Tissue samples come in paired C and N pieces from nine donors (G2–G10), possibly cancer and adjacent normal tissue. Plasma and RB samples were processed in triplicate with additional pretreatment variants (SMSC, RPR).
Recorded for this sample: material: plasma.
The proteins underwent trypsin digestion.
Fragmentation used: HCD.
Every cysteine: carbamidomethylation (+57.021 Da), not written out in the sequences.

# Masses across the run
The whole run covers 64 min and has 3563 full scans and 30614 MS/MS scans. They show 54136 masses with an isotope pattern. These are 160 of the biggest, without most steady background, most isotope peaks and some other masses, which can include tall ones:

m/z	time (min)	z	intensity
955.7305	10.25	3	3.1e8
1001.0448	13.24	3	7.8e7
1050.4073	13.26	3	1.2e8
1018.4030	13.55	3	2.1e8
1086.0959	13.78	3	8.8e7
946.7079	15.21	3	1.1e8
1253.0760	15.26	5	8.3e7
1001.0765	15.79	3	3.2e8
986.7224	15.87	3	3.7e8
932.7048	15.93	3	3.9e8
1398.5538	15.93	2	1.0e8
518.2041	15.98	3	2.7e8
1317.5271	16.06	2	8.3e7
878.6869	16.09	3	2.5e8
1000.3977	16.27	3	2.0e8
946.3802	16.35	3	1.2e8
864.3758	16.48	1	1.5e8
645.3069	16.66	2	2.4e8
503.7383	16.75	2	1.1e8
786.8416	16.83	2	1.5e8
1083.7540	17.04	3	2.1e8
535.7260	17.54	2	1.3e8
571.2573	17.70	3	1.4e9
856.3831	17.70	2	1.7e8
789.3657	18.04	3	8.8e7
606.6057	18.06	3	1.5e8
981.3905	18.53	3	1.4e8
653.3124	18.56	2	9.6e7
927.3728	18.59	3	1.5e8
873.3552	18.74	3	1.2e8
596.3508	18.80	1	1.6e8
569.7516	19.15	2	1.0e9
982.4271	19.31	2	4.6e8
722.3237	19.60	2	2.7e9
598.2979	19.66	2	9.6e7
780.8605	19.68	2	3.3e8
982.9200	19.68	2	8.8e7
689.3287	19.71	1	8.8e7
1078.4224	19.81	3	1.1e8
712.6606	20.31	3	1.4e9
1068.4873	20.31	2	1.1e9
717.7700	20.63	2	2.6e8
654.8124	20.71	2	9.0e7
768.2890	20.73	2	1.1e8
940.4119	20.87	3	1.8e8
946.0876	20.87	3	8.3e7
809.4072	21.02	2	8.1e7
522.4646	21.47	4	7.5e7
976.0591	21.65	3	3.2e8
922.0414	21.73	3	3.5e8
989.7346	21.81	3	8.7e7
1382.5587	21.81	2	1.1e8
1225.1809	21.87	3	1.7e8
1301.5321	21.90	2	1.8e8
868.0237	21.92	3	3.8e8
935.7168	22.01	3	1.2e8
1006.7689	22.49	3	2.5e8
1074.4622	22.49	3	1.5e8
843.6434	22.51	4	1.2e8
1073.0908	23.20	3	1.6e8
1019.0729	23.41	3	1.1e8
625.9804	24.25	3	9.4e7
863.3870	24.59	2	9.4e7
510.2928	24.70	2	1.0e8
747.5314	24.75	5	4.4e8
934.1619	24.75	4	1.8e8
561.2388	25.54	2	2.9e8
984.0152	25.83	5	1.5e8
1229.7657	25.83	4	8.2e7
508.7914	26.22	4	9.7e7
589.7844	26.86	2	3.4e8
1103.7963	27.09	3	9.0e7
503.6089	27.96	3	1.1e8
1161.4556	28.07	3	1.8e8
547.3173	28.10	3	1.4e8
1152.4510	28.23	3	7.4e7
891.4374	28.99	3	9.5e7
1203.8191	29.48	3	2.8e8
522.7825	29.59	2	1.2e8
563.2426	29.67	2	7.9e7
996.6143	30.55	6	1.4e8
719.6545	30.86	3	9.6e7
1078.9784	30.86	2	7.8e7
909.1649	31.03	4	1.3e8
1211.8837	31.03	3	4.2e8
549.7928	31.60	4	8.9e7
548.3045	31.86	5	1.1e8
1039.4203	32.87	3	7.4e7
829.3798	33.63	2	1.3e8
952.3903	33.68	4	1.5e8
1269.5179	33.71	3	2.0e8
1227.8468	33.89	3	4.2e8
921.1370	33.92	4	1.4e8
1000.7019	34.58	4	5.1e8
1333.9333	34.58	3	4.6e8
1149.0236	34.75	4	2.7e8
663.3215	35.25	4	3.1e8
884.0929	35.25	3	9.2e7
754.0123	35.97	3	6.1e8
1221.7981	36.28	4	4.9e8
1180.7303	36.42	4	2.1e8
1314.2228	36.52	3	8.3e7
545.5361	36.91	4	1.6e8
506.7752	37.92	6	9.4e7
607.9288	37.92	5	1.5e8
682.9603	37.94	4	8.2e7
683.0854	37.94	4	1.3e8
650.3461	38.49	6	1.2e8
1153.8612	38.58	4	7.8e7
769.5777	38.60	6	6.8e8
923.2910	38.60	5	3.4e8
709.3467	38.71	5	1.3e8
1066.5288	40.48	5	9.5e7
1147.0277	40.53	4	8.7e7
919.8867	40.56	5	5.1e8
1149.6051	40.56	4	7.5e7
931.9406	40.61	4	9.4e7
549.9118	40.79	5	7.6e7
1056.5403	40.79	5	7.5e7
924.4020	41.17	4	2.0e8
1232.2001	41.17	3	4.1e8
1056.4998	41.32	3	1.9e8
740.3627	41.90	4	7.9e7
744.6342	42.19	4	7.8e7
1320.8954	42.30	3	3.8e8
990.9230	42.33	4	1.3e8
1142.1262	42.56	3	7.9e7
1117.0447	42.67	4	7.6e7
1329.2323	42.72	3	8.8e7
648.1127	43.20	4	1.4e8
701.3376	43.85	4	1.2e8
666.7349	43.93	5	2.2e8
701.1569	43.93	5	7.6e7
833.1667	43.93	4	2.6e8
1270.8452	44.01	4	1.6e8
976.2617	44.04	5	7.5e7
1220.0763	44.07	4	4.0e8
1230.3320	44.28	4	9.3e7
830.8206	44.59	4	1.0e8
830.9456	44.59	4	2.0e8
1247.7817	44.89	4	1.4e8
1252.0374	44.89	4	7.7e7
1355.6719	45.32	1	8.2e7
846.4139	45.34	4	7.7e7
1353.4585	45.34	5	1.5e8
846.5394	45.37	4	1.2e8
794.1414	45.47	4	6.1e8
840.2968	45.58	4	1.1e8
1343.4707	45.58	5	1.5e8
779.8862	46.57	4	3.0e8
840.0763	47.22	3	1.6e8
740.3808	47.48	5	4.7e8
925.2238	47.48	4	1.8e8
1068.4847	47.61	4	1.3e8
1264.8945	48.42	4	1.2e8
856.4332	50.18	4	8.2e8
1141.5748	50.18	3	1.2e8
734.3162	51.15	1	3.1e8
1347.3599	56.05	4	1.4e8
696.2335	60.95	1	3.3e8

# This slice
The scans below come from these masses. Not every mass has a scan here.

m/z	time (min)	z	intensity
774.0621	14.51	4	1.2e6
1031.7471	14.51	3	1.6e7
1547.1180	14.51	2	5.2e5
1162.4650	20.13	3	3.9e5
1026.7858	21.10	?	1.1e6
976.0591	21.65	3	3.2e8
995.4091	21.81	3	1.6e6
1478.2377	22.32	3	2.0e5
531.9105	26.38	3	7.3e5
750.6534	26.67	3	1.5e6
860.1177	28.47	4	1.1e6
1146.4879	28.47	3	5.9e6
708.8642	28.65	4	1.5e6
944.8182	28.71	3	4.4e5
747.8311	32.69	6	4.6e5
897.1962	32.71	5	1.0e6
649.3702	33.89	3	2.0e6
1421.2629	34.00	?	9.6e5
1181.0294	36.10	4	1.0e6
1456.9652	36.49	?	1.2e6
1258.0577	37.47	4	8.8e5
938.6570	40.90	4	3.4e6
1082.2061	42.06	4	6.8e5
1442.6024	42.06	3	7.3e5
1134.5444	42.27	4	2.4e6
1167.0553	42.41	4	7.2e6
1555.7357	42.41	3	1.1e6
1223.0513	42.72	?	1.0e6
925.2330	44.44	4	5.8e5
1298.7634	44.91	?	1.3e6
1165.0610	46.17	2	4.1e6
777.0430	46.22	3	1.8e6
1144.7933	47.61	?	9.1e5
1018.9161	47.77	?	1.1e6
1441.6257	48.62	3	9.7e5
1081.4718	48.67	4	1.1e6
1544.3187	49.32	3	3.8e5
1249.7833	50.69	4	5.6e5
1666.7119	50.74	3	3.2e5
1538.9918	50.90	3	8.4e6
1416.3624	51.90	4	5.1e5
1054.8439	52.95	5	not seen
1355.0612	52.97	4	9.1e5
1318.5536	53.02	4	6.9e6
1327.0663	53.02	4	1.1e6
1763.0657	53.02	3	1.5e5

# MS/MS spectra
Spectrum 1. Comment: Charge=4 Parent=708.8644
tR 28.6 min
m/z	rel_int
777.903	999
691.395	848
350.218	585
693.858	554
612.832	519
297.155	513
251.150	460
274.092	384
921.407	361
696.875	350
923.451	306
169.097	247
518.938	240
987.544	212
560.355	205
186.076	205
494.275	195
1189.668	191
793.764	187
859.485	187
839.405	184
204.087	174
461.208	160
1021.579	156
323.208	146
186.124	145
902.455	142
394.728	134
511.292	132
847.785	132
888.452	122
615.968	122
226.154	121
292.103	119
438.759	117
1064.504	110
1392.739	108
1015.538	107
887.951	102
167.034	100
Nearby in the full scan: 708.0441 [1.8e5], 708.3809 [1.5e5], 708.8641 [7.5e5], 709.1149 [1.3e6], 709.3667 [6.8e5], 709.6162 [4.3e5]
Sequence: LHVPLMPAQPAPPKPQPTTR and O-linked sugar of composition HexNAc1Hex1NeuAc1 (+656.228 Da), position not fixed by the fragments [90%]
Labelled peaks: PA internal (169.097) | ox HexNAc-H2O (186.076) | ox HexNAc (204.087) | PK internal (226.154) | b2 (251.150) | ox NeuAc-H2O (274.092) | ox NeuAc (292.103) | PAQ internal (297.155) | PPK internal (323.208) | b3 (350.218) | b7++ (394.728) | b9++ (494.275) | y9++ (511.292) | b5 (560.355) | b6 (691.395) | Y1+++ (793.764) | b8 (859.485) | b9 (987.544) | y9 (1021.579) | y11 (1189.668)

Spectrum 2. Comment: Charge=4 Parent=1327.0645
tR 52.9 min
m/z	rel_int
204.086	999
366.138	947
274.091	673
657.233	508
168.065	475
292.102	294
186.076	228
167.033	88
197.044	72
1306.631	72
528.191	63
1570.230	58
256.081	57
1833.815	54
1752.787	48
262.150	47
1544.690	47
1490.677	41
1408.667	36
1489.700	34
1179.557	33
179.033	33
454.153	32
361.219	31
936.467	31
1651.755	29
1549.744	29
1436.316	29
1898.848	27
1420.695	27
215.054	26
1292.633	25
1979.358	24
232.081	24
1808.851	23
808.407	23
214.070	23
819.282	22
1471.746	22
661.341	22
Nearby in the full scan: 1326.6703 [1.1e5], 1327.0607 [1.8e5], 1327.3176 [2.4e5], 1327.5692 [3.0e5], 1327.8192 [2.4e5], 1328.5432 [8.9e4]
Sequence: unknown

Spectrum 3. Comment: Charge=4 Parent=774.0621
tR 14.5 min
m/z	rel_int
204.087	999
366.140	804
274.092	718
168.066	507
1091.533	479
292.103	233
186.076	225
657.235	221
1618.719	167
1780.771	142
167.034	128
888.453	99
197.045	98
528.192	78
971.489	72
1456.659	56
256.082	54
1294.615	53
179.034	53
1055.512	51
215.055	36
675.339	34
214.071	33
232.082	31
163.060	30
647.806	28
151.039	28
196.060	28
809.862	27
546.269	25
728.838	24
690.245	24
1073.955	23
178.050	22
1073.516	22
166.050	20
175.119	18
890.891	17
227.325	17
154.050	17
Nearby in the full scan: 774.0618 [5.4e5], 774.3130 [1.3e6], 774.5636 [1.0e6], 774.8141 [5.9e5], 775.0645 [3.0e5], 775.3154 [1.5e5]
Sequence: N[Glycan:HexNAc4Hex5NeuAc2]VTAEQAR [90%]
Labelled peaks: ox HexNAc-2H2O (168.066) | y1 (175.119) | ox HexNAc-H2O (186.076) | ox HexNAc (204.087) | ox NeuAc-H2O (274.092) | ox NeuAc (292.103) | ox HexHexNAc (366.140) | ox Hex2HexNAc (528.192) | Y1++ (546.269) | Y2++ (647.806) | ox HexHexNAcNeuAc (657.235) | y6 (675.339) | Y3++ (728.838) | Y4++ (809.862) | Y0 (888.453) | Y5++ (890.891) | Y1 (1091.533) | Y2 (1294.615) | Y3 (1456.659) | Y4 (1618.719) | Y5 (1780.771)

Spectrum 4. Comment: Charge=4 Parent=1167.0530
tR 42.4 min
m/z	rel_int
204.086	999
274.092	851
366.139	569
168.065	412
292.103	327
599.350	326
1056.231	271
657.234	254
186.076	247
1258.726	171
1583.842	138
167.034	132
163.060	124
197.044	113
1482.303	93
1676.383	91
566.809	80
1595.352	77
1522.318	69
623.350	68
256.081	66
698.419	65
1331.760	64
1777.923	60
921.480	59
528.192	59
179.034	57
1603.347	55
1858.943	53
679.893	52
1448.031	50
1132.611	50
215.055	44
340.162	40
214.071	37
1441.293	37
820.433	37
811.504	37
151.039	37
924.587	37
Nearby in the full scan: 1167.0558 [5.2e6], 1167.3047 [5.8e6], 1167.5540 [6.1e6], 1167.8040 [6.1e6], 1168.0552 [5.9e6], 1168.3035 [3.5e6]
Sequence: VGQLQLSHN[Glycan:HexNAc4Hex5Fuc1NeuAc2]LSLVILVPQNLK picked at isotope +1 [90%]
Labelled peaks: ox HexNAc-2H2O (168.065) | ox HexNAc-H2O (186.076) | ox HexNAc (204.086) | ox NeuAc-H2O (274.092) | ox NeuAc (292.103) | PQN internal (340.162) | ox HexHexNAc (366.139) | ox Hex2HexNAc (528.192) | y5 (599.350) | ox HexHexNAcNeuAc (657.234) | y6 (698.419) | y7 (811.504) | y8 (924.587) | Y1++ (1258.726) | Y1+Fuc++ (1331.760) | Y3++ (1441.293) | Y4++ (1522.318) | Y5++ (1603.347)

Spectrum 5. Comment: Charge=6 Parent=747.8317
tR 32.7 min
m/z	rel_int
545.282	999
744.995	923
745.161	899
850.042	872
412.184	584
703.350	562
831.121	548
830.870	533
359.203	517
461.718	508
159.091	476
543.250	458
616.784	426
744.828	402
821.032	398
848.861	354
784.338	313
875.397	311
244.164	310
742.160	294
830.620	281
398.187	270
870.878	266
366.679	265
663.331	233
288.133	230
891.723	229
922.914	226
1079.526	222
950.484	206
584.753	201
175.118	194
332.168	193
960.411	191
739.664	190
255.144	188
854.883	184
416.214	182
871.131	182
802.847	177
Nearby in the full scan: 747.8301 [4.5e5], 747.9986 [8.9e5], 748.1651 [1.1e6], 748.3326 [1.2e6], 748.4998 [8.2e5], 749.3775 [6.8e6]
Sequence: SRPANHCVYFYGDEISFSCHETSRFSAICQGDGTWSPR [90%]
Labelled peaks: imm. W (159.091) | y1 (175.118) | y2-NH3 (255.144) | TW internal (288.133) | b6++ (332.168) | y3 (359.203) | b7++ (412.184) | b8++ (461.718) | b9++ (543.250) | y4 (545.282) | b10++ (616.784) | b6 (663.331) | y6 (703.350) | precursor-H2O^6 (744.828) | precursor-NH3^6 (744.995) | precursor-NH3^6 isotope (745.161) | b13++ (784.338) | b14++ (848.861) | y8 (875.397) | y23+++ (891.723)

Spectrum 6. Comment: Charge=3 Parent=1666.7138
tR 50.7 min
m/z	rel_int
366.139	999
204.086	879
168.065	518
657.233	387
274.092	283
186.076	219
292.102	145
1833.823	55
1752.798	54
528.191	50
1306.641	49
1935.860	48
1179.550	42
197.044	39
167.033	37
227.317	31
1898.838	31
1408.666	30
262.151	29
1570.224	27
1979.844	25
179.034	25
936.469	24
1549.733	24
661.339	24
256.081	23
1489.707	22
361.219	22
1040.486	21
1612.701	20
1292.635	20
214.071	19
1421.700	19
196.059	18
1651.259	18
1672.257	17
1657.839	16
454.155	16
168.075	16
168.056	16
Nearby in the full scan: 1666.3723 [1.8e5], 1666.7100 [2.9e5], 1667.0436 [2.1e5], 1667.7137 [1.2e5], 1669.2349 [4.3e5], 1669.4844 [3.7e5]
Sequence: MLNTSSLLEQLNEQFNWVSR plus an N-glycan near 2588 Da; its composition is open, taking the precursor as the M+1 isotope peak [90%]
Labelled peaks: ox HexNAc-2H2O (168.065) | ox HexNAc-H2O (186.076) | ox HexNAc (204.086) | y2 (262.151) | y3 (361.219) | ox HexHexNAc (366.139) | ox Hex2HexNAc (528.191) | y5 (661.339) | y7 (936.469) | y9 (1179.550) | y10 (1292.635) | Y1++ (1306.641) | y12 (1549.733) | Y4++ (1570.224) | Y5++ (1651.259)

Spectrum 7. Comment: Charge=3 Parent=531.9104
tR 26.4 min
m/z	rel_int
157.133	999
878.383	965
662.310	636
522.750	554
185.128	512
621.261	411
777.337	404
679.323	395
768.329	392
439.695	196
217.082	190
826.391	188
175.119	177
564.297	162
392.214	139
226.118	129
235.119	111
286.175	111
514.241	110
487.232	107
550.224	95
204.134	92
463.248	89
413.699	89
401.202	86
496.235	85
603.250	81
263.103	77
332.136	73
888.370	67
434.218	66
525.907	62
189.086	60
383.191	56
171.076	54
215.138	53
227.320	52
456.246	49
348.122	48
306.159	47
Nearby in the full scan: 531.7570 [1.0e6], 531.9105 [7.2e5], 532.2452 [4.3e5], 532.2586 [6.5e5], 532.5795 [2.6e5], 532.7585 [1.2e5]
Sequence: HPDEAAFFDTASTGK [99%]
Labelled peaks: ST-H2O internal (171.076) | ST internal (189.086) | y2 (204.134) | DT internal (217.082) | b2 (235.119) | FD internal (263.103) | b3-H2O (332.136) | y4 (392.214) | y8++ (413.699) | y5 (463.248) | y9++ (487.232) | y10-NH3++ (514.241) | y10++ (522.750) | precursor-H2O+++ (525.907) | b5 (550.224) | y6 (564.297) | b6-H2O (603.250) | b6 (621.261) | y7 (679.323) | b7 (768.329) | y8 (826.391)
Probable second peptide in the scan: ALTDMPQMR/2 at m/z 531.76, with y1 (175.119) | b2 (185.128) | b3 (286.175) | y2 (306.159) | b4 (401.202) | y3 (434.218) | y5 (662.310) | y6 (777.337) | y7 (878.383)

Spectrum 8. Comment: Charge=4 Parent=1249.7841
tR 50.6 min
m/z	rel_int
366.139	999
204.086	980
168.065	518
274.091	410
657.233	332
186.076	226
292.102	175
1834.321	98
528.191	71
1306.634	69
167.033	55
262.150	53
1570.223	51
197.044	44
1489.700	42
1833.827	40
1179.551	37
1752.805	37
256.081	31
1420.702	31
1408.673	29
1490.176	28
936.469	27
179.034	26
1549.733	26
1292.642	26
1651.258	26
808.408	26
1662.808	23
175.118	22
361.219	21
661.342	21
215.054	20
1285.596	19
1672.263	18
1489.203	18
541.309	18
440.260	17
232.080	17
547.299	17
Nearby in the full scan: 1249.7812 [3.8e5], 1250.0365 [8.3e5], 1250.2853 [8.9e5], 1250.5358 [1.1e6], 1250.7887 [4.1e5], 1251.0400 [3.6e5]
Sequence: MLNTSSLLEQLNEQFNWVSR with an N-glycan of about 2587 Da, composition not settled [90%]
Labelled peaks: ox HexNAc-2H2O (168.065) | y1 (175.118) | ox HexNAc-H2O (186.076) | ox HexNAc (204.086) | y2 (262.150) | ox NeuAc-H2O (274.091) | ox NeuAc (292.102) | y3 (361.219) | ox HexHexNAc (366.139) | ox Hex2HexNAc (528.191) | y4 (547.299) | ox HexHexNAcNeuAc (657.233) | y5 (661.342) | y6 (808.408) | y7 (936.469) | y9 (1179.551) | y10 (1292.642) | Y1++ (1306.634) | y11 (1420.702) | Y3++ (1489.203) | Y3++ isotope (1489.700) | y12 (1549.733) | Y4++ (1570.223) | Y5++ (1651.258) | y13 (1662.808)

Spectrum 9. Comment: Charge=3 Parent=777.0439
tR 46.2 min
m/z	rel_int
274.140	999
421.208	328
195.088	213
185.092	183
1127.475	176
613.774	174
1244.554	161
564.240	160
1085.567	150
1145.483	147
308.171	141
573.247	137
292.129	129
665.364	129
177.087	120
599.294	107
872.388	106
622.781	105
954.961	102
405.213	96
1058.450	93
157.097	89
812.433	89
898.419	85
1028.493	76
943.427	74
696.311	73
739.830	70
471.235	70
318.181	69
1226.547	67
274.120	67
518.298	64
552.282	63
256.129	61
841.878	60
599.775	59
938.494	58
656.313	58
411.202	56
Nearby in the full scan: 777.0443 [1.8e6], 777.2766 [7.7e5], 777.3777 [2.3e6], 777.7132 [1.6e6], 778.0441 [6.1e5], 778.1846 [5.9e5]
Sequence: GHIYQGSEADSVFSGFLIFPSA [99%]
Labelled peaks: PS-CO internal (157.097) | y2 (177.087) | PS internal (185.092) | b2 (195.088) | y3-H2O (256.129) | y3 (274.140) | YQ internal (292.129) | b3 (308.171) | GFL internal (318.181) | IYQ internal (405.213) | y4 (421.208) | b4 (471.235) | b11-H2O++ (564.240) | b11++ (573.247) | b5 (599.294) | b12-H2O++ (613.774) | b12++ (622.781) | b6 (656.313) | b13++ (696.311) | b14++ (739.830) | b16++ (841.878) | b8 (872.388) | b17++ (898.419) | y9 (938.494) | b9 (943.427) | b18++ (954.961) | b19++ (1028.493) | b10 (1058.450) | y10 (1085.567) | b11-H2O (1127.475) | b11 (1145.483) | b12-H2O (1226.547) | b12 (1244.554)

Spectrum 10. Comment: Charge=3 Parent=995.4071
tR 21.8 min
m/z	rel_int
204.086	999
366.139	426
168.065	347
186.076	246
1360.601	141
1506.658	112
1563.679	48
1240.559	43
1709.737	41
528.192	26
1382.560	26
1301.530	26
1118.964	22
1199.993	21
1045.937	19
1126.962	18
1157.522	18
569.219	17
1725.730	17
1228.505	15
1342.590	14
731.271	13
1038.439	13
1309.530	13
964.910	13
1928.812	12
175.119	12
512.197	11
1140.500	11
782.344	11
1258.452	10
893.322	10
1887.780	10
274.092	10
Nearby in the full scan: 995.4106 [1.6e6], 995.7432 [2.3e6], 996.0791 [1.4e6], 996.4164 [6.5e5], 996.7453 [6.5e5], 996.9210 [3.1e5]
Sequence: no peptide assigned

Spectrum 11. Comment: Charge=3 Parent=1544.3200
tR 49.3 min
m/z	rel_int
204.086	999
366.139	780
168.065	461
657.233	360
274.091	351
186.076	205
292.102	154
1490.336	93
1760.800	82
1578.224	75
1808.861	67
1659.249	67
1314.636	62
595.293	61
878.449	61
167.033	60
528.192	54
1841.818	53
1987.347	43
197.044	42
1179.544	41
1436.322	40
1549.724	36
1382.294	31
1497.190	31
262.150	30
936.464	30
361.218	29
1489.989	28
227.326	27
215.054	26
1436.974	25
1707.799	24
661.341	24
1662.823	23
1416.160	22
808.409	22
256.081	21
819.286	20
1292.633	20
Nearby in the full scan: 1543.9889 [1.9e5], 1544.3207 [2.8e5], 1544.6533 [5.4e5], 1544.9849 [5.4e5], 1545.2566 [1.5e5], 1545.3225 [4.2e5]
Sequence: M[Oxidation]LN[Glycan:HexNAc4Hex5NeuAc2]TSSLLEQLNEQFNWVSR picked at isotope +1 [90%]
Labelled peaks: ox HexNAc-2H2O (168.065) | ox HexNAc-H2O (186.076) | ox HexNAc (204.086) | y2 (262.150) | ox NeuAc-H2O (274.091) | ox NeuAc (292.102) | y3 (361.218) | ox HexHexNAc (366.139) | ox Hex2HexNAc (528.192) | ox HexHexNAcNeuAc (657.233) | y5 (661.341) | y6 (808.409) | y7 (936.464) | y9 (1179.544) | y10 (1292.633) | Y1++ (1314.636) | Y2++ (1416.160) | Y3++ (1497.190) | y12 (1549.724) | Y4++ (1578.224) | Y5++ (1659.249) | y13 (1662.823)

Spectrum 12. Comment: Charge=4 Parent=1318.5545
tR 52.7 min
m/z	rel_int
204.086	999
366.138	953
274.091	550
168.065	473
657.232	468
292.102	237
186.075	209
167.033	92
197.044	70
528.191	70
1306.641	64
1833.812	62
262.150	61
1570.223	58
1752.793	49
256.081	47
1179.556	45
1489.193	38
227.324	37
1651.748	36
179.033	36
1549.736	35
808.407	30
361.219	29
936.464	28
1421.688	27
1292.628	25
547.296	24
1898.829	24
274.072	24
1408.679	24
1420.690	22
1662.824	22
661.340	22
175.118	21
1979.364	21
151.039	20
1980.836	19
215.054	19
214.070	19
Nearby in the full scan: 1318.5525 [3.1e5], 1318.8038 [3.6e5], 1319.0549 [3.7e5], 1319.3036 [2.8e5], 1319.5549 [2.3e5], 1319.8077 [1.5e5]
Sequence: MLN[Glycan:HexNAc5Hex6NeuAc3]TSSLLEQLNEQFNWVSR picked at isotope +1 [90%]
Labelled peaks: ox HexNAc-2H2O (168.065) | y1 (175.118) | ox HexNAc-H2O (186.075) | ox HexNAc (204.086) | y2 (262.150) | ox NeuAc-H2O (274.091) | ox NeuAc (292.102) | y3 (361.219) | ox HexHexNAc (366.138) | ox Hex2HexNAc (528.191) | y4 (547.296) | ox HexHexNAcNeuAc (657.232) | y5 (661.340) | y6 (808.407) | y7 (936.464) | y9 (1179.556) | y10 (1292.628) | Y1++ (1306.641) | y11 (1420.690) | y11 isotope (1421.688) | Y3++ (1489.193) | y12 (1549.736) | Y4++ (1570.223) | y13 (1662.824)

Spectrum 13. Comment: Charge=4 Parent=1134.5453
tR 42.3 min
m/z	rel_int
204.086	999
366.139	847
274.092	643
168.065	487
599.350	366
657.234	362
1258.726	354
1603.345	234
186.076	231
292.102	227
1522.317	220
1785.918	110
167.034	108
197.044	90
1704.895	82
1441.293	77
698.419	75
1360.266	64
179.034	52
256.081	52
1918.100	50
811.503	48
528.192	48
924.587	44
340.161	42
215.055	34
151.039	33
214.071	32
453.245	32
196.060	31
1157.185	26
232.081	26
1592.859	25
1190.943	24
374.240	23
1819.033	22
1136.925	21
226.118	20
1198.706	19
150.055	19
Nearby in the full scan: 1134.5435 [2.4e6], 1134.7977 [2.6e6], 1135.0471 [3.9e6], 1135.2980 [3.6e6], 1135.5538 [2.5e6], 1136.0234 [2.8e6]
Sequence: VGQLQLSHNLSLVILVPQNLK plus an N-glycan near 2222 Da; its composition is open [90%]
Labelled peaks: ox HexNAc-2H2O (168.065) | ox HexNAc-H2O (186.076) | ox HexNAc (204.086) | PQ internal (226.118) | ox NeuAc-H2O (274.092) | ox NeuAc (292.102) | PQN internal (340.161) | ox HexHexNAc (366.139) | y3 (374.240) | PQNL internal (453.245) | ox Hex2HexNAc (528.192) | y5 (599.350) | ox HexHexNAcNeuAc (657.234) | y6 (698.419) | y7 (811.503) | y8 (924.587) | Y0++ (1157.185) | Y1++ (1258.726) | Y2++ (1360.266) | Y3++ (1441.293) | Y4++ (1522.317) | Y5++ (1603.345)

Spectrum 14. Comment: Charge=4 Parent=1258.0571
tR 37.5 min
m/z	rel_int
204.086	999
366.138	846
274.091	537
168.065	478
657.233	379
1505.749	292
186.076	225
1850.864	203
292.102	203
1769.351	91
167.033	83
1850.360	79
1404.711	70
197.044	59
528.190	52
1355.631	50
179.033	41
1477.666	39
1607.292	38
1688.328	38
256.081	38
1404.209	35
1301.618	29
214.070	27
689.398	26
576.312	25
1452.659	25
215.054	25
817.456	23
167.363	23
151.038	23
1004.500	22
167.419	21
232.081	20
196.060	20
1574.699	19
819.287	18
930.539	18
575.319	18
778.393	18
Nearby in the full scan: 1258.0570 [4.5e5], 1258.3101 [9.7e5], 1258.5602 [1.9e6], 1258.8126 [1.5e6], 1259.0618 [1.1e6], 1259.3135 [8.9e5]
Sequence: LEPVHLQLQCMSQEQLAQVAANATK plus an N-glycan near 2222 Da; its composition is open [90%]
Labelled peaks: ox HexNAc-2H2O (168.065) | ox HexNAc-H2O (186.076) | ox HexNAc (204.086) | ox NeuAc-H2O (274.091) | ox NeuAc (292.102) | ox HexHexNAc (366.138) | ox Hex2HexNAc (528.190) | y6 (575.319) | b5 (576.312) | ox HexHexNAcNeuAc (657.233) | b6 (689.398) | b7 (817.456) | b8 (930.539) | Y0++ (1404.209) | Y0++ isotope (1404.711) | Y1++ (1505.749) | Y2++ (1607.292) | Y3++ (1688.328) | Y4++ (1769.351) | Y5++ (1850.360) | Y5++ isotope (1850.864)

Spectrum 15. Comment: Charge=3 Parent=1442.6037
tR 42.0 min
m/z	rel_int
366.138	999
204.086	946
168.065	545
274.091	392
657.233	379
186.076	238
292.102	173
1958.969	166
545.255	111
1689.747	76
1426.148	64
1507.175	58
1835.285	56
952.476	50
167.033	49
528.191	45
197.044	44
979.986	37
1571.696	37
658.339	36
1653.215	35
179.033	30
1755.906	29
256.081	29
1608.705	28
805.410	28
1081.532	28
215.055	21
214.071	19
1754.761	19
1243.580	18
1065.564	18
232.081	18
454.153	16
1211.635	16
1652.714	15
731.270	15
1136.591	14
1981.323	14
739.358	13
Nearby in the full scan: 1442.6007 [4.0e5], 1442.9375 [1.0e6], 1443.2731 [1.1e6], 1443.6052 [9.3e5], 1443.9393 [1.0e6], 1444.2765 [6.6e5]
Sequence: YLGN[Glycan:HexNAc5Hex6NeuAc2]ATAIFFLPDEGK [90%]
Labelled peaks: ox HexNAc-2H2O (168.065) | ox HexNAc-H2O (186.076) | ox HexNAc (204.086) | ox NeuAc-H2O (274.091) | ox NeuAc (292.102) | ox HexHexNAc (366.138) | ox Hex2HexNAc (528.191) | y5 (545.255) | ox HexHexNAcNeuAc (657.233) | y6 (658.339) | y7 (805.410) | y8 (952.476) | Y1++ (979.986) | y9 (1065.564) | b10-NH3 (1081.532) | y10 (1136.591) | b11 (1211.635) | Y4++ (1243.580) | Y0 (1755.906) | Y1 (1958.969)

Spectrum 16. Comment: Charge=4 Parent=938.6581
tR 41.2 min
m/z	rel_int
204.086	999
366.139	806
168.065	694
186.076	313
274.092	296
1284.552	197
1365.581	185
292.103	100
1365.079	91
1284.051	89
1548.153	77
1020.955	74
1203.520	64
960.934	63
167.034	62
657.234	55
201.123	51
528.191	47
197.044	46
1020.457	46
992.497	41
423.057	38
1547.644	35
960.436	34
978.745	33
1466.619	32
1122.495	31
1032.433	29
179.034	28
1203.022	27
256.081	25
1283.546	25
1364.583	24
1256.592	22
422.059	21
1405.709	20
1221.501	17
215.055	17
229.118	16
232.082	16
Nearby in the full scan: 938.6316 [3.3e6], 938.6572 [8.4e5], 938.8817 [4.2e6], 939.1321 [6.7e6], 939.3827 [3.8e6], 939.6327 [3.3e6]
Sequence: unidentified

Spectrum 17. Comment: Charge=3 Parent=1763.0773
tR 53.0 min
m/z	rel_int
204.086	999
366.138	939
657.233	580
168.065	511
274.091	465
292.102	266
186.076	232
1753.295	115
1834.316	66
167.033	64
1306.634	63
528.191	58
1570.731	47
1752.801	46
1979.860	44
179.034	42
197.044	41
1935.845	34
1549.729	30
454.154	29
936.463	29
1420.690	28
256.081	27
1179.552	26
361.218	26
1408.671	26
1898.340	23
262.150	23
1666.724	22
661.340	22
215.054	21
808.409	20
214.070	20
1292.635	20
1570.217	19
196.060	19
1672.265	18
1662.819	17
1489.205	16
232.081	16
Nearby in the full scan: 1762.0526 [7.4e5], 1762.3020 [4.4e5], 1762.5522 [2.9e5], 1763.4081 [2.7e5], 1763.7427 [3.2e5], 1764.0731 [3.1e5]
Sequence: MLNTSSLLEQLNEQFNWVSR plus an N-glycan near 2878 Da; its composition is open [90%]
Labelled peaks: ox HexNAc-2H2O (168.065) | ox HexNAc-H2O (186.076) | ox HexNAc (204.086) | y2 (262.150) | ox NeuAc-H2O (274.091) | ox NeuAc (292.102) | y3 (361.218) | ox HexHexNAc (366.138) | ox Hex2HexNAc (528.191) | ox HexHexNAcNeuAc (657.233) | y5 (661.340) | y6 (808.409) | y7 (936.463) | y9 (1179.552) | y10 (1292.635) | Y1++ (1306.634) | y11 (1420.690) | Y3++ (1489.205) | y12 (1549.729) | Y4++ (1570.217) | Y4++ isotope (1570.731) | y13 (1662.819)

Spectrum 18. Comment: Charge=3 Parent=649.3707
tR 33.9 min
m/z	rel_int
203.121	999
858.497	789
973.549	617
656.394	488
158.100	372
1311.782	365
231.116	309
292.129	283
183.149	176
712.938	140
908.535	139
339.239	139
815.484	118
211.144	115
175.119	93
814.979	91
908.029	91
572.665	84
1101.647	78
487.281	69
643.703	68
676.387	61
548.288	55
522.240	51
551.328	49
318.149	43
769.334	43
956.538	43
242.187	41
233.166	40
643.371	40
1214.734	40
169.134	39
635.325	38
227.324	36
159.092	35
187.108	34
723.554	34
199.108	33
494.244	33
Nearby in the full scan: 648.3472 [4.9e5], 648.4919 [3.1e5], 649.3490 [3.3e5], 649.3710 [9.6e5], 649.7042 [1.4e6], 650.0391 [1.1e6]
Sequence: MVSGFIPLKPTVKMLER [99%]
Labelled peaks: y1 (175.119) | IP-CO internal (183.149) | VS internal (187.108) | PT internal (199.108) | a2 (203.121) | IP internal (211.144) | b2 (231.116) | LK internal (242.187) | SGF internal (292.129) | b3 (318.149) | PLK internal (339.239) | b9++ (487.281) | a5 (494.244) | b5 (522.240) | y4 (548.288) | y9++ (551.328) | y15+++ (572.665) | b6 (635.325) | precursor-H2O+++ (643.371) | precursor-NH3+++ (643.703) | y11++ (656.394) | y5 (676.387) | y12++ (712.938) | y14++ (814.979) | y14++ isotope (815.484) | y15++ (858.497) | y16++ (908.029) | y16++ isotope (908.535) | b9-NH3 (956.538) | b9 (973.549) | y9 (1101.647) | y10 (1214.734) | y11 (1311.782)

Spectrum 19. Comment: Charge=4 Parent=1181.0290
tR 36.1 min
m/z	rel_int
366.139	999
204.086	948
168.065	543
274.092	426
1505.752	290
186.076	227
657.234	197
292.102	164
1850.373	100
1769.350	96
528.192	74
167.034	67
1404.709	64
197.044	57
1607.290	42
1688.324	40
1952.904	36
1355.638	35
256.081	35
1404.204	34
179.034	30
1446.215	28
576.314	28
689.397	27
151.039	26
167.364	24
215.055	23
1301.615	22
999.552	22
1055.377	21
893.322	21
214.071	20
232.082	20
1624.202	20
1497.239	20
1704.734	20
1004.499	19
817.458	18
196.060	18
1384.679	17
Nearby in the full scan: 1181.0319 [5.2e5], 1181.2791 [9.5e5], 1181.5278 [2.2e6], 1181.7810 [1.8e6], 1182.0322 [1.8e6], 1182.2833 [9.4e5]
Sequence: no reliable match

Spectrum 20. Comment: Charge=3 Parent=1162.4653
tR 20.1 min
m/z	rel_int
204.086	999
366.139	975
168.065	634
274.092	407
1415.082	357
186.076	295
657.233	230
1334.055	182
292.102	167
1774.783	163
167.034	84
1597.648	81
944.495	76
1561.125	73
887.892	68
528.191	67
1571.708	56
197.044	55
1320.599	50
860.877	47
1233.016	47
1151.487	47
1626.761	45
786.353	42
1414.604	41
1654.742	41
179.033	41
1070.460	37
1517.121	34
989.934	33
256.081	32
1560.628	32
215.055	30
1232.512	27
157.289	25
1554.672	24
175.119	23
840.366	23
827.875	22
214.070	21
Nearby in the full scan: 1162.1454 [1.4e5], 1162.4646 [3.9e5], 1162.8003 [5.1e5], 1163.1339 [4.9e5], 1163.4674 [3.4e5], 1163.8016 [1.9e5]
Sequence: N[Glycan:HexNAc4Hex5NeuAc1]HSCEPCQTLAVR [90%]
Labelled peaks: ox HexNAc-2H2O (168.065) | y1 (175.119) | ox HexNAc-H2O (186.076) | ox HexNAc (204.086) | ox NeuAc-H2O (274.092) | ox NeuAc (292.102) | ox HexHexNAc (366.139) | ox Hex2HexNAc (528.191) | ox HexHexNAcNeuAc (657.233) | Y0++ (786.353) | Y1++ (887.892) | y8 (944.495) | Y3++ (1070.460) | Y4++ (1151.487) | Y5++ (1232.512) | Y5++ isotope (1233.016) | y11 (1320.599) | Y0 (1571.708) | Y1 (1774.783)

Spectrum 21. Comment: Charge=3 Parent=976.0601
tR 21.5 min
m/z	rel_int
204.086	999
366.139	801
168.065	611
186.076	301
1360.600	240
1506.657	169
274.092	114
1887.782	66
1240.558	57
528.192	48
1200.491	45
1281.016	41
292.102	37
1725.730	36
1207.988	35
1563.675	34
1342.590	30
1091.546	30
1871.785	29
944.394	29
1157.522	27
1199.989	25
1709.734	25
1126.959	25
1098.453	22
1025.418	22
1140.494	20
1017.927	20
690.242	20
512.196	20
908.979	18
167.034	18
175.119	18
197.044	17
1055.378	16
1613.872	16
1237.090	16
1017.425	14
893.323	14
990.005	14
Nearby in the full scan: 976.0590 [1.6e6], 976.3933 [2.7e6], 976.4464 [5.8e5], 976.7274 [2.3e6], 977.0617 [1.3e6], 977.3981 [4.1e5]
Sequence: unidentified

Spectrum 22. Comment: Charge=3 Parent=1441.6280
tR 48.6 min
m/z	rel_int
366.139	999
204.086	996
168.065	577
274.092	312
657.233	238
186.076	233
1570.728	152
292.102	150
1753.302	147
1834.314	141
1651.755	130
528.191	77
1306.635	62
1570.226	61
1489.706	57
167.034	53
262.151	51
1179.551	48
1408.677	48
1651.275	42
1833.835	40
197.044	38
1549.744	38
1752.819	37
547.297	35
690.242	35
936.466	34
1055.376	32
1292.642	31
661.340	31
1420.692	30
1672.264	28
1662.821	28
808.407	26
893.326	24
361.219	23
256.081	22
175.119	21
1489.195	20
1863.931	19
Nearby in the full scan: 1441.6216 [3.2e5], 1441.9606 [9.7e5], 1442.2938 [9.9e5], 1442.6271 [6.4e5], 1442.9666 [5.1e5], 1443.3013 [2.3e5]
Sequence: MLN[Glycan:HexNAc4Hex5NeuAc1]TSSLLEQLNEQFNWVSR [90%]
Labelled peaks: ox HexNAc-2H2O (168.065) | y1 (175.119) | ox HexNAc-H2O (186.076) | ox HexNAc (204.086) | y2 (262.151) | ox NeuAc-H2O (274.092) | ox NeuAc (292.102) | y3 (361.219) | ox HexHexNAc (366.139) | ox Hex2HexNAc (528.191) | y4 (547.297) | ox HexHexNAcNeuAc (657.233) | y5 (661.340) | y6 (808.407) | y7 (936.466) | y9 (1179.551) | y10 (1292.642) | Y1++ (1306.635) | y11 (1420.692) | Y3++ (1489.195) | Y3++ isotope (1489.706) | y12 (1549.744) | Y4++ (1570.226) | Y4++ isotope (1570.728) | y13 (1662.821)

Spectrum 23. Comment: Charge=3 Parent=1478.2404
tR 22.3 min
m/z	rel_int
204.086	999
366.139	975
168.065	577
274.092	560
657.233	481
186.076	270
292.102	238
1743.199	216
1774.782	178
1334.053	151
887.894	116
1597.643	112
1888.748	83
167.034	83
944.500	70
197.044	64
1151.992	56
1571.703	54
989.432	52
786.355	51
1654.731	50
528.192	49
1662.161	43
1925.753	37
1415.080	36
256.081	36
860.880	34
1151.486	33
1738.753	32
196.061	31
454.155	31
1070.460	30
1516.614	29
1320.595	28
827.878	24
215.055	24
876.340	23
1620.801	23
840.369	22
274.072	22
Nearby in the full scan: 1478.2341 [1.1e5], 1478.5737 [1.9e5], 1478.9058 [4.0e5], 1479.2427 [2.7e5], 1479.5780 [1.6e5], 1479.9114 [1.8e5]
Sequence: not identified

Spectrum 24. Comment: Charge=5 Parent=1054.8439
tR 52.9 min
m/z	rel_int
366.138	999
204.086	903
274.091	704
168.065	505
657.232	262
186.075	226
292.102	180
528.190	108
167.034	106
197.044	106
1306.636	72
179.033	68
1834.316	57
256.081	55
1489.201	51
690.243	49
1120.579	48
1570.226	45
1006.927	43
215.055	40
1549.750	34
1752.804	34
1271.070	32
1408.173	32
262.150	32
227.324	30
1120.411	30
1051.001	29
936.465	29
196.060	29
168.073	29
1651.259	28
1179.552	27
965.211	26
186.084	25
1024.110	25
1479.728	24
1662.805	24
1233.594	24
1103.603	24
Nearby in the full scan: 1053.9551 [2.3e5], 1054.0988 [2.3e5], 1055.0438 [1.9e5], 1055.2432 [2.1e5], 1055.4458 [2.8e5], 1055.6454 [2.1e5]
Sequence: MLN[Glycan:HexNAc5Hex6NeuAc3]TSSLLEQLNEQFNWVSR [90%]
Labelled peaks: ox HexNAc-2H2O (168.065) | ox HexNAc-H2O (186.075) | ox HexNAc (204.086) | y2 (262.150) | ox NeuAc-H2O (274.091) | ox NeuAc (292.102) | ox HexHexNAc (366.138) | ox Hex2HexNAc (528.190) | ox HexHexNAcNeuAc (657.232) | y7 (936.465) | y9 (1179.552) | Y1++ (1306.636) | Y2++ (1408.173) | Y3++ (1489.201) | y12 (1549.750) | Y4++ (1570.226) | Y5++ (1651.259) | y13 (1662.805)

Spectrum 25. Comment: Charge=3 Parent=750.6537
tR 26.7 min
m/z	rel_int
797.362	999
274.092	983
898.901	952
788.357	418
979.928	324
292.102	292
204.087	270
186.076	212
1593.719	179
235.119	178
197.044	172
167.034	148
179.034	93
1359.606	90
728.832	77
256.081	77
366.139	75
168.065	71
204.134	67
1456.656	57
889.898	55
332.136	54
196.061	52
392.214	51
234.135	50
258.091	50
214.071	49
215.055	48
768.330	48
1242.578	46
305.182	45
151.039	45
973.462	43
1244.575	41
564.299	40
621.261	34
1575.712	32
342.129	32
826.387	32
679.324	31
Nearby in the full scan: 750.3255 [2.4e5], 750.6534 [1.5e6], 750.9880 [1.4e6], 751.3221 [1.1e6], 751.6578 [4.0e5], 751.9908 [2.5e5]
Sequence: HPDEAAFFDTASTGK with O-linked sugar of composition HexNAc1Hex1NeuAc1 (+656.228 Da) (unlocalised) [90%]
Labelled peaks: ox HexNAc-2H2O (168.065) | ox HexNAc-H2O (186.076) | ox HexNAc (204.087) | y2 (204.134) | b2 (235.119) | ox NeuAc-H2O (274.092) | ox NeuAc (292.102) | y3 (305.182) | b3-H2O (332.136) | PDE internal (342.129) | ox HexHexNAc (366.139) | y4 (392.214) | y6 (564.299) | b6 (621.261) | y7 (679.324) | y14++ (728.832) | b7 (768.330) | Y0++ (797.362) | y8 (826.387) | Y1++ (898.901) | y9 (973.462) | y12 (1244.575) | y13 (1359.606) | y14 (1456.656) | Y0 (1593.719)

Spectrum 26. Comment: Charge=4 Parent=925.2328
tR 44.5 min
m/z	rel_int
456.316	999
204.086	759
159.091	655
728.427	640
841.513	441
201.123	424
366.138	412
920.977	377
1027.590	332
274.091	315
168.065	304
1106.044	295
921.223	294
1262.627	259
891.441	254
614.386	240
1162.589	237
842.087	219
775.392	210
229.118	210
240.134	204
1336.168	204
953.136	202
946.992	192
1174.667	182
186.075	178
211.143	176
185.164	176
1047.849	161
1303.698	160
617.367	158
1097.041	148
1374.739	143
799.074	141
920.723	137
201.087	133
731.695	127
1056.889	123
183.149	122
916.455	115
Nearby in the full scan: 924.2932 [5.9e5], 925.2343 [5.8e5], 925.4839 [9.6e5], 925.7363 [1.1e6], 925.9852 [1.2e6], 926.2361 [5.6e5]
Sequence: VIEKFPAPVHICVSWESSSGIAEFWINGTPLVK [90%]
Labelled peaks: imm. W (159.091) | PL-CO internal (183.149) | a2 (185.164) | AE internal (201.087) | PL internal (211.143) | y4 (456.316) | y6 (614.386) | b5 (617.367) | y7 (728.427) | b21+++ (775.392) | b22+++ (799.074) | y8 (841.513) | b23+++ (842.087) | precursor-H2O++++ (920.723) | precursor-NH3++++ (920.977) | precursor-NH3++++ isotope (921.223) | b16++ (946.992) | b25+++ (953.136) | y9 (1027.590) | b28+++ (1047.849) | b20-H2O++ (1097.041) | b20++ (1106.044) | b21++ (1162.589) | y10 (1174.667) | b23++ (1262.627) | y11 (1303.698) | b24++ (1336.168) | y12 (1374.739)

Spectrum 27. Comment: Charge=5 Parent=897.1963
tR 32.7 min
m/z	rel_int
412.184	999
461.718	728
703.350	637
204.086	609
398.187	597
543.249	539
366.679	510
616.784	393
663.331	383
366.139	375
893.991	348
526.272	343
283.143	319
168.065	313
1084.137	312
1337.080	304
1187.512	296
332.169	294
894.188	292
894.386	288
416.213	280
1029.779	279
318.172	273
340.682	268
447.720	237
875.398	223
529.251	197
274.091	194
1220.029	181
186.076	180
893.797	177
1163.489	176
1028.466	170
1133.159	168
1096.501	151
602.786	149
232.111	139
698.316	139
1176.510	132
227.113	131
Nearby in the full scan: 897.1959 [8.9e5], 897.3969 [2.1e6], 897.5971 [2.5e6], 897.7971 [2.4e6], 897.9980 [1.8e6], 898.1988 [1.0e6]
The same neutral mass as scan 5, at another charge and at about the same time. The peaks in common include that scan's b6, b6++, b7++, b8++, b9++, b10++, y6 and y8.
Sequence: SRPANHCVYFYGDEISFSCHETSRFSAICQGDGTWSPR [90%]
Labelled peaks: b2-NH3 (227.113) | b6++ (332.169) | b7++ (412.184) | b8++ (461.718) | b5 (526.272) | b9++ (543.249) | b10++ (616.784) | b6 (663.331) | b11++ (698.316) | y6 (703.350) | y8 (875.398) | precursor-NH3^5 (893.797) | precursor-NH3^5 isotope (893.991) | precursor-NH3^5 2nd isotope (894.188) | precursor-NH3^5 3rd isotope (894.386) | y27+++ (1029.779) | y28+++ (1084.137) | y19++ (1096.501) | y29+++ (1133.159) | y10 (1163.489) | y20++ (1176.510) | y30+++ (1187.512) | y21++ (1220.029) | y23++ (1337.080)

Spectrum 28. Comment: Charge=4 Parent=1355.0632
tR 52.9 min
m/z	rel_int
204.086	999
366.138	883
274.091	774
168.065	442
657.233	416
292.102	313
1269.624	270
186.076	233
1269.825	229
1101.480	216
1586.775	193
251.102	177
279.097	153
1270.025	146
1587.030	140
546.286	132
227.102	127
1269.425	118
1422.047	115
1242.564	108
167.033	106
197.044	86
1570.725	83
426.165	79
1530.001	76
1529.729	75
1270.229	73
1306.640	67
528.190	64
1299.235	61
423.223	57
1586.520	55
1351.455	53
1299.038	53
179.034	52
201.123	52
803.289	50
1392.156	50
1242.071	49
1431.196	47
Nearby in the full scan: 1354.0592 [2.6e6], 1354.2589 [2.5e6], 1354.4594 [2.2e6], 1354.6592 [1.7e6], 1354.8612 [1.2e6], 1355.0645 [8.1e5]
Sequence: unknown

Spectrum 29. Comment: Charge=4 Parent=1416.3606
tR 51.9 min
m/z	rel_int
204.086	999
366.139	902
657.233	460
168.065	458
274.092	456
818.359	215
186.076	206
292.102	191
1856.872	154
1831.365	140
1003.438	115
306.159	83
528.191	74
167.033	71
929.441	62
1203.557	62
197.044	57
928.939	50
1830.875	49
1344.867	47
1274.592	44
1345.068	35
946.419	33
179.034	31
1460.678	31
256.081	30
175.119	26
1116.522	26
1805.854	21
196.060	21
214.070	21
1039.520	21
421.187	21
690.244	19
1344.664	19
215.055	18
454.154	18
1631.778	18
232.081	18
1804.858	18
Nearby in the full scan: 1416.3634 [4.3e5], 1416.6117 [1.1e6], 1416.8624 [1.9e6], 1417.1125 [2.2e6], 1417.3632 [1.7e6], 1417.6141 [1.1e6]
Sequence: no peptide assigned

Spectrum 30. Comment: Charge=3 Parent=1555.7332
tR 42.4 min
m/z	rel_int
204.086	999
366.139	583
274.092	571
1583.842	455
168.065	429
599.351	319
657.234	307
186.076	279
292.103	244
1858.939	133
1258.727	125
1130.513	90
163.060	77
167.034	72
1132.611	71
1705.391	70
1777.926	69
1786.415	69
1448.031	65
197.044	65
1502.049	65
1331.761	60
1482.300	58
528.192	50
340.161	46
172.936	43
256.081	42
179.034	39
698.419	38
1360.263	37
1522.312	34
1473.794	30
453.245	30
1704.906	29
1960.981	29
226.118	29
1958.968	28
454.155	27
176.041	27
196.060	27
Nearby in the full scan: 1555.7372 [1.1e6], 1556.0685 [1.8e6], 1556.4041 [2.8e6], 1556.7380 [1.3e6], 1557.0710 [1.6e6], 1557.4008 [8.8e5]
Sequence: unassigned

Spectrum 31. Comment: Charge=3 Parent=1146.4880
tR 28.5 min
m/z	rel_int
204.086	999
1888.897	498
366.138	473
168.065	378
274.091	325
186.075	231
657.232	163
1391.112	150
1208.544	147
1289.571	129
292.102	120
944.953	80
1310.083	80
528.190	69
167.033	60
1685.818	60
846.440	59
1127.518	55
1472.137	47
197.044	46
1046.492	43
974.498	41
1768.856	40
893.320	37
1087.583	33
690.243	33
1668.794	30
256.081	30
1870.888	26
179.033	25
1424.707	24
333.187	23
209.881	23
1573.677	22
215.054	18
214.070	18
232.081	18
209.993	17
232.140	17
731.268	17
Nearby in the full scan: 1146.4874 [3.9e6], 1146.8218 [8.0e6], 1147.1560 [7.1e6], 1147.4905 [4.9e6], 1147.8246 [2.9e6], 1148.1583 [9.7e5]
Sequence: FN[Glycan:HexNAc4Hex4NeuAc1]SSYLQGTNQITGR [90%]
Labelled peaks: ox HexNAc-2H2O (168.065) | ox HexNAc-H2O (186.075) | ox HexNAc (204.086) | y2 (232.140) | ox NeuAc-H2O (274.091) | ox NeuAc (292.102) | y3 (333.187) | ox HexHexNAc (366.138) | ox Hex2HexNAc (528.190) | ox HexHexNAcNeuAc (657.232) | y8 (846.440) | Y1++ (944.953) | y9 (974.498) | Y2++ (1046.492) | y10 (1087.583) | Y3++ (1127.518) | Y4++ (1208.544) | Y5++ (1289.571) | y13 (1424.707) | Y0 (1685.818) | Y1 (1888.897)

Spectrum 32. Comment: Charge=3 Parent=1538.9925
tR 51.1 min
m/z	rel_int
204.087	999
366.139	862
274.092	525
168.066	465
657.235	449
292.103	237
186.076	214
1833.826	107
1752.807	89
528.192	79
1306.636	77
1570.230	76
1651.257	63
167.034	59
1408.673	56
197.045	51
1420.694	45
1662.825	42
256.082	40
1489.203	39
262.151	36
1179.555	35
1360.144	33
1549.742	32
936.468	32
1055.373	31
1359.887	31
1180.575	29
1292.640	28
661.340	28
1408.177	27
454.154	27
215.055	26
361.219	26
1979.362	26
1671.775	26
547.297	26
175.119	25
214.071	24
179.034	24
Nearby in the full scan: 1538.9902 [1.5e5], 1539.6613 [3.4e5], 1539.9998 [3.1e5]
Sequence: MLN[Glycan:HexNAc4Hex5NeuAc2]TSSLLEQLNEQFNWVSR picked at isotope +1 [90%]
Labelled peaks: ox HexNAc-2H2O (168.066) | y1 (175.119) | ox HexNAc-H2O (186.076) | ox HexNAc (204.087) | y2 (262.151) | ox NeuAc-H2O (274.092) | ox NeuAc (292.103) | y3 (361.219) | ox HexHexNAc (366.139) | ox Hex2HexNAc (528.192) | y4 (547.297) | ox HexHexNAcNeuAc (657.235) | y5 (661.340) | y7 (936.468) | y9 (1179.555) | y10 (1292.640) | Y1++ (1306.636) | Y2++ (1408.177) | Y2++ isotope (1408.673) | y11 (1420.694) | Y3++ (1489.203) | y12 (1549.742) | Y4++ (1570.230) | Y5++ (1651.257) | y13 (1662.825)

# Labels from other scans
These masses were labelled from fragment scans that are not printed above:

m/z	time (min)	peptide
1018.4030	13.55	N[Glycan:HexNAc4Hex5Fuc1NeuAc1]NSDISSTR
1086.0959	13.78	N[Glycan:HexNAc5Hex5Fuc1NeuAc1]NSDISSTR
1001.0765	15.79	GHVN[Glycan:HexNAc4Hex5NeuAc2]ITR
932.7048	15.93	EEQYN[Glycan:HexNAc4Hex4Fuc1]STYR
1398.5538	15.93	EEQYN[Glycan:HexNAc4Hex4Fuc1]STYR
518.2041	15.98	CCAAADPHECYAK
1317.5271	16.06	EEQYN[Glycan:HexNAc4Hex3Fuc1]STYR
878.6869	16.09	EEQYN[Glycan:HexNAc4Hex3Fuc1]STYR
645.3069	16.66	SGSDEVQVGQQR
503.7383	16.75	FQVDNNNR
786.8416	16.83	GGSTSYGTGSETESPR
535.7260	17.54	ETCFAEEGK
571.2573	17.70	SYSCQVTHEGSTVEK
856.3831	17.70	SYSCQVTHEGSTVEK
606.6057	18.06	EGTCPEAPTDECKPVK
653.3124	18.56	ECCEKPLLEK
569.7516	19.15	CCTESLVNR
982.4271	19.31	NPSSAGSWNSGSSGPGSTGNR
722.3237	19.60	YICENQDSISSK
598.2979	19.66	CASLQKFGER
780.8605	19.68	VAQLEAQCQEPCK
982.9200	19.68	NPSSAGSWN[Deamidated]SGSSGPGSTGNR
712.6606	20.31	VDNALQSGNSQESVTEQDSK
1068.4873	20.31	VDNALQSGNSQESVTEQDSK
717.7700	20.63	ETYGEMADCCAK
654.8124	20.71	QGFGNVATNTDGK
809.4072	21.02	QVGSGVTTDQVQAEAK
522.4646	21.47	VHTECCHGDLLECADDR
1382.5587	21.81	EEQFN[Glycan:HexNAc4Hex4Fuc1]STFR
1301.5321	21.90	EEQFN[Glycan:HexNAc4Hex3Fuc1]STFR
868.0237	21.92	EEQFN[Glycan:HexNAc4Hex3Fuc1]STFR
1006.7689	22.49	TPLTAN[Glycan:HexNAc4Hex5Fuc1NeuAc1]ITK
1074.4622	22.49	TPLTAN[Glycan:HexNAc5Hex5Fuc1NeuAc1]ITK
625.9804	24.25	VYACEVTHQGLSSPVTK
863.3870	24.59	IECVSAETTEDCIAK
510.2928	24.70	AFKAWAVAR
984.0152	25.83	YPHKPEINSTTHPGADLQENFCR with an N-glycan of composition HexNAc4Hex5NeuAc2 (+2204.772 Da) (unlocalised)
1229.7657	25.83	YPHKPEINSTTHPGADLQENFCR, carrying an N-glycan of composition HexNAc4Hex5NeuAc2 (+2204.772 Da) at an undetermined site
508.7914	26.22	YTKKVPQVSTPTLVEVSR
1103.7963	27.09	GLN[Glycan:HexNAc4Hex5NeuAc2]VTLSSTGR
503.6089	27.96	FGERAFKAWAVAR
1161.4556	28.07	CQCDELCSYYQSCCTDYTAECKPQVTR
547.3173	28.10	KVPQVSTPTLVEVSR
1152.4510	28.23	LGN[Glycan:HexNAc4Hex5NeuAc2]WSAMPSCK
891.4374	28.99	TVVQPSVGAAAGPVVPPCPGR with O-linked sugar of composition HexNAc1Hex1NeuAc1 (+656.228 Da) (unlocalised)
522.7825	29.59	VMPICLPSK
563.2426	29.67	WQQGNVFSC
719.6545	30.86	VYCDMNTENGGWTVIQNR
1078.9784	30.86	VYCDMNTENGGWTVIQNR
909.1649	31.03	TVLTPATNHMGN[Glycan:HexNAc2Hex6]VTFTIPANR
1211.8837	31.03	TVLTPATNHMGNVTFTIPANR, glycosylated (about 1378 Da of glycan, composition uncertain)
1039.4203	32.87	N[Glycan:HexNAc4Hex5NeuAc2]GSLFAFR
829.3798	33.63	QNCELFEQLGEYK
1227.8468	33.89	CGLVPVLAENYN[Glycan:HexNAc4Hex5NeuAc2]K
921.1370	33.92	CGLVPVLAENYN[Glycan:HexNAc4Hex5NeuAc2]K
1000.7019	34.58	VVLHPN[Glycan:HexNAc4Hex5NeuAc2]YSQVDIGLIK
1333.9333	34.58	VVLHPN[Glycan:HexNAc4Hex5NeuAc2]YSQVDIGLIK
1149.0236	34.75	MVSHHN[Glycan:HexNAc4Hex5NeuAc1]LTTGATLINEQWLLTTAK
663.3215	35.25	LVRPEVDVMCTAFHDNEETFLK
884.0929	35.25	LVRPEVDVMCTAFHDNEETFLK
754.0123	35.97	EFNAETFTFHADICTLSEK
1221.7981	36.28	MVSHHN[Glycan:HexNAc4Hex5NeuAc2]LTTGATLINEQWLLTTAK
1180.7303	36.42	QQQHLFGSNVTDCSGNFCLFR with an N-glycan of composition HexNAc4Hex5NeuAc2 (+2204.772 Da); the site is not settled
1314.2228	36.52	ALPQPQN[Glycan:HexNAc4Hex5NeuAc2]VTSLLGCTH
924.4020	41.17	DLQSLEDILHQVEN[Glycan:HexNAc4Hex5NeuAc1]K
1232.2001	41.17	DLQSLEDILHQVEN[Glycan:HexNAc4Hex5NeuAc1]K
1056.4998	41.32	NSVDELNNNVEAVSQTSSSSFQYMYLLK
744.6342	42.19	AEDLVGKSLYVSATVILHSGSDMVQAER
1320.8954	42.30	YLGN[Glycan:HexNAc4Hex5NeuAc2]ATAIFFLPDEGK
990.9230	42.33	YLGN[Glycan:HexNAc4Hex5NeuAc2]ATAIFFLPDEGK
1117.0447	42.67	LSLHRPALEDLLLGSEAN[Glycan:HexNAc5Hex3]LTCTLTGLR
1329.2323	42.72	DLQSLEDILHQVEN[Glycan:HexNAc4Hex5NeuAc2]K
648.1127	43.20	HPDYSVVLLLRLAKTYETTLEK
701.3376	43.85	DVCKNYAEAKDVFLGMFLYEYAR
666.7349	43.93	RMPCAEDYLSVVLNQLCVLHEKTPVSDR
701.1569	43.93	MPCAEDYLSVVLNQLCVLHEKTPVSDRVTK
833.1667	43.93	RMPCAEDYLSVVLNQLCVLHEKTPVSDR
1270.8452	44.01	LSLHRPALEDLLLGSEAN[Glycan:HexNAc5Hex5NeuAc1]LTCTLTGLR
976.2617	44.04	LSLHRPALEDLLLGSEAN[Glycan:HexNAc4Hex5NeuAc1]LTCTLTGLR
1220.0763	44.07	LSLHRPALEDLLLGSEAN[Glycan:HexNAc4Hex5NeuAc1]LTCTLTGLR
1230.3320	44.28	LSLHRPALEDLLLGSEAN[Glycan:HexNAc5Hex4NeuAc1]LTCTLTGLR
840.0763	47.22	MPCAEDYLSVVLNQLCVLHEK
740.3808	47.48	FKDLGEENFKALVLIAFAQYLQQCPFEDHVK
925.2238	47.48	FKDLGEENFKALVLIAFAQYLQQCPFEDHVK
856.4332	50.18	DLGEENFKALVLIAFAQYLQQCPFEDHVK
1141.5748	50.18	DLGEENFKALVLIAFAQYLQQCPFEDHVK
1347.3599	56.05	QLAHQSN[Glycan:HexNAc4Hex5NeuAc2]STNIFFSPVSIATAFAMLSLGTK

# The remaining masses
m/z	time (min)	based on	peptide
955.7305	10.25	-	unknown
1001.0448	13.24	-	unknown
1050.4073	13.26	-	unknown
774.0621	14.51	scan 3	N[Glycan:HexNAc4Hex5NeuAc2]VTAEQAR
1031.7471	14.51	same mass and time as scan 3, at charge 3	N[Glycan:HexNAc4Hex5NeuAc2]VTAEQAR
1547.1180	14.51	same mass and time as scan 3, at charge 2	N[Glycan:HexNAc4Hex5NeuAc2]VTAEQAR
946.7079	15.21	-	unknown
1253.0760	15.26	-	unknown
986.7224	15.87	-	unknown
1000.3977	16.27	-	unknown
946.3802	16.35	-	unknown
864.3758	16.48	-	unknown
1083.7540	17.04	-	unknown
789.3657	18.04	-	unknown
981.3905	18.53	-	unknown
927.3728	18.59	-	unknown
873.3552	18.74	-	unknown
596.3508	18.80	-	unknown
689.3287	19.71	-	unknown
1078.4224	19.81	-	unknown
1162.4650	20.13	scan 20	N[Glycan:HexNAc4Hex5NeuAc1]HSCEPCQTLAVR
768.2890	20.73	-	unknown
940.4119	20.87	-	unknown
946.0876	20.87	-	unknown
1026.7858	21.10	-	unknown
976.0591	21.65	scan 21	unknown
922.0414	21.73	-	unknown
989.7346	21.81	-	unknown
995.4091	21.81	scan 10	unknown
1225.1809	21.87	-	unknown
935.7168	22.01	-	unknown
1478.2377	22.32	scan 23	unknown
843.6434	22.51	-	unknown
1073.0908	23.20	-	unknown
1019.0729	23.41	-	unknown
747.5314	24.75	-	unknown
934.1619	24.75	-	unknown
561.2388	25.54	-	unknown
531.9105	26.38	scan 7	HPDEAAFFDTASTGK
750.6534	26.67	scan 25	HPDEAAFFDTASTGK and O-linked sugar of composition HexNAc1Hex1NeuAc1 (+656.228 Da), position not fixed by the fragments
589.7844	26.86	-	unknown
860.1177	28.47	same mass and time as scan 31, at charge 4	FN[Glycan:HexNAc4Hex4NeuAc1]SSYLQGTNQITGR
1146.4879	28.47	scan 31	FN[Glycan:HexNAc4Hex4NeuAc1]SSYLQGTNQITGR
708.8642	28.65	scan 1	LHVPLMPAQPAPPKPQPTTR, carrying O-linked sugar of composition HexNAc1Hex1NeuAc1 (+656.228 Da) at an undetermined site
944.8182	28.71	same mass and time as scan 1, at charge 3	LHVPLMPAQPAPPKPQPTTR, carrying O-linked sugar of composition HexNAc1Hex1NeuAc1 (+656.228 Da) at an undetermined site
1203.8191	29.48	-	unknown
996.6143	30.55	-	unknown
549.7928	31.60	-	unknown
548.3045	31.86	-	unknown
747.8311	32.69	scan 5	SRPANHCVYFYGDEISFSCHETSRFSAICQGDGTWSPR
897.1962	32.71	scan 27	SRPANHCVYFYGDEISFSCHETSRFSAICQGDGTWSPR
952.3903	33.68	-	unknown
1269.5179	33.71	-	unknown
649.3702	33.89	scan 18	MVSGFIPLKPTVKMLER
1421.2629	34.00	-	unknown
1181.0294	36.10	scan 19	unknown
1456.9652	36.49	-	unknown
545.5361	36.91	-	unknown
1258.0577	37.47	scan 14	LEPVHLQLQCMSQEQLAQVAANATK plus an N-glycan near 2222 Da; its composition is open
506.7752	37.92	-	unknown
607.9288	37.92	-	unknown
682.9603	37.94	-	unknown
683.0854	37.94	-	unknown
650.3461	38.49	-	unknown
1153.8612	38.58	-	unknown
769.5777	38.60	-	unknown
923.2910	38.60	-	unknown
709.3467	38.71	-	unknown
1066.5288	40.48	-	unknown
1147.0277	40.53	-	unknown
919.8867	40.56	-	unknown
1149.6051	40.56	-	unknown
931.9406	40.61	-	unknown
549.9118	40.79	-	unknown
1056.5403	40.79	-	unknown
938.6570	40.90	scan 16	unknown
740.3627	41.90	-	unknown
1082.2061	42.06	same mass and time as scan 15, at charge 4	YLGN[Glycan:HexNAc5Hex6NeuAc2]ATAIFFLPDEGK
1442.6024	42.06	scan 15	YLGN[Glycan:HexNAc5Hex6NeuAc2]ATAIFFLPDEGK
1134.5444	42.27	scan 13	VGQLQLSHNLSLVILVPQNLK carrying about 2222 Da of N-glycan of unsettled composition
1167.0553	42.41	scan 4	VGQLQLSHN[Glycan:HexNAc4Hex5Fuc1NeuAc2]LSLVILVPQNLK picked at isotope +1
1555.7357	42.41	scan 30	unknown
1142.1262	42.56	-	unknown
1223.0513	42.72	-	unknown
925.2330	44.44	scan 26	VIEKFPAPVHICVSWESSSGIAEFWINGTPLVK
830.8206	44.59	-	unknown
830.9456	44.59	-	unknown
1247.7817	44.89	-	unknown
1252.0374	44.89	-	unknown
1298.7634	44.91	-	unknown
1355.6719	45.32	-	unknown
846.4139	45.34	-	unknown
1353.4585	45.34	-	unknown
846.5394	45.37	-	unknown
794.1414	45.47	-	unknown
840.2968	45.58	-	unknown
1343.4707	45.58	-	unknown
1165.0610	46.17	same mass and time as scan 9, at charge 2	GHIYQGSEADSVFSGFLIFPSA
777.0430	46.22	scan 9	GHIYQGSEADSVFSGFLIFPSA
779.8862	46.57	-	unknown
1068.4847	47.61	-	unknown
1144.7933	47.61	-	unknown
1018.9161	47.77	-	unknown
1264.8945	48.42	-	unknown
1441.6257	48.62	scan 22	MLN[Glycan:HexNAc4Hex5NeuAc1]TSSLLEQLNEQFNWVSR
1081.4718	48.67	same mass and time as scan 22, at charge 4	MLN[Glycan:HexNAc4Hex5NeuAc1]TSSLLEQLNEQFNWVSR
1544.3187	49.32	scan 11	M[Oxidation]LN[Glycan:HexNAc4Hex5NeuAc2]TSSLLEQLNEQFNWVSR picked at isotope +1
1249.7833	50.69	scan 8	MLNTSSLLEQLNEQFNWVSR plus an N-glycan near 2587 Da; its composition is open
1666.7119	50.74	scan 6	MLNTSSLLEQLNEQFNWVSR, glycosylated (about 2588 Da of glycan, composition uncertain), taking the precursor as the M+1 isotope peak
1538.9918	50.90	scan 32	MLN[Glycan:HexNAc4Hex5NeuAc2]TSSLLEQLNEQFNWVSR picked at isotope +1
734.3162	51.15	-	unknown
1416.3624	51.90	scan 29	unknown
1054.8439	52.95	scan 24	MLN[Glycan:HexNAc5Hex6NeuAc3]TSSLLEQLNEQFNWVSR
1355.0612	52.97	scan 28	unknown
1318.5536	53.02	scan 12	MLN[Glycan:HexNAc5Hex6NeuAc3]TSSLLEQLNEQFNWVSR picked at isotope +1
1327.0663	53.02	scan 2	unknown
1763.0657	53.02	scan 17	MLNTSSLLEQLNEQFNWVSR, glycosylated (about 2878 Da of glycan, composition uncertain)
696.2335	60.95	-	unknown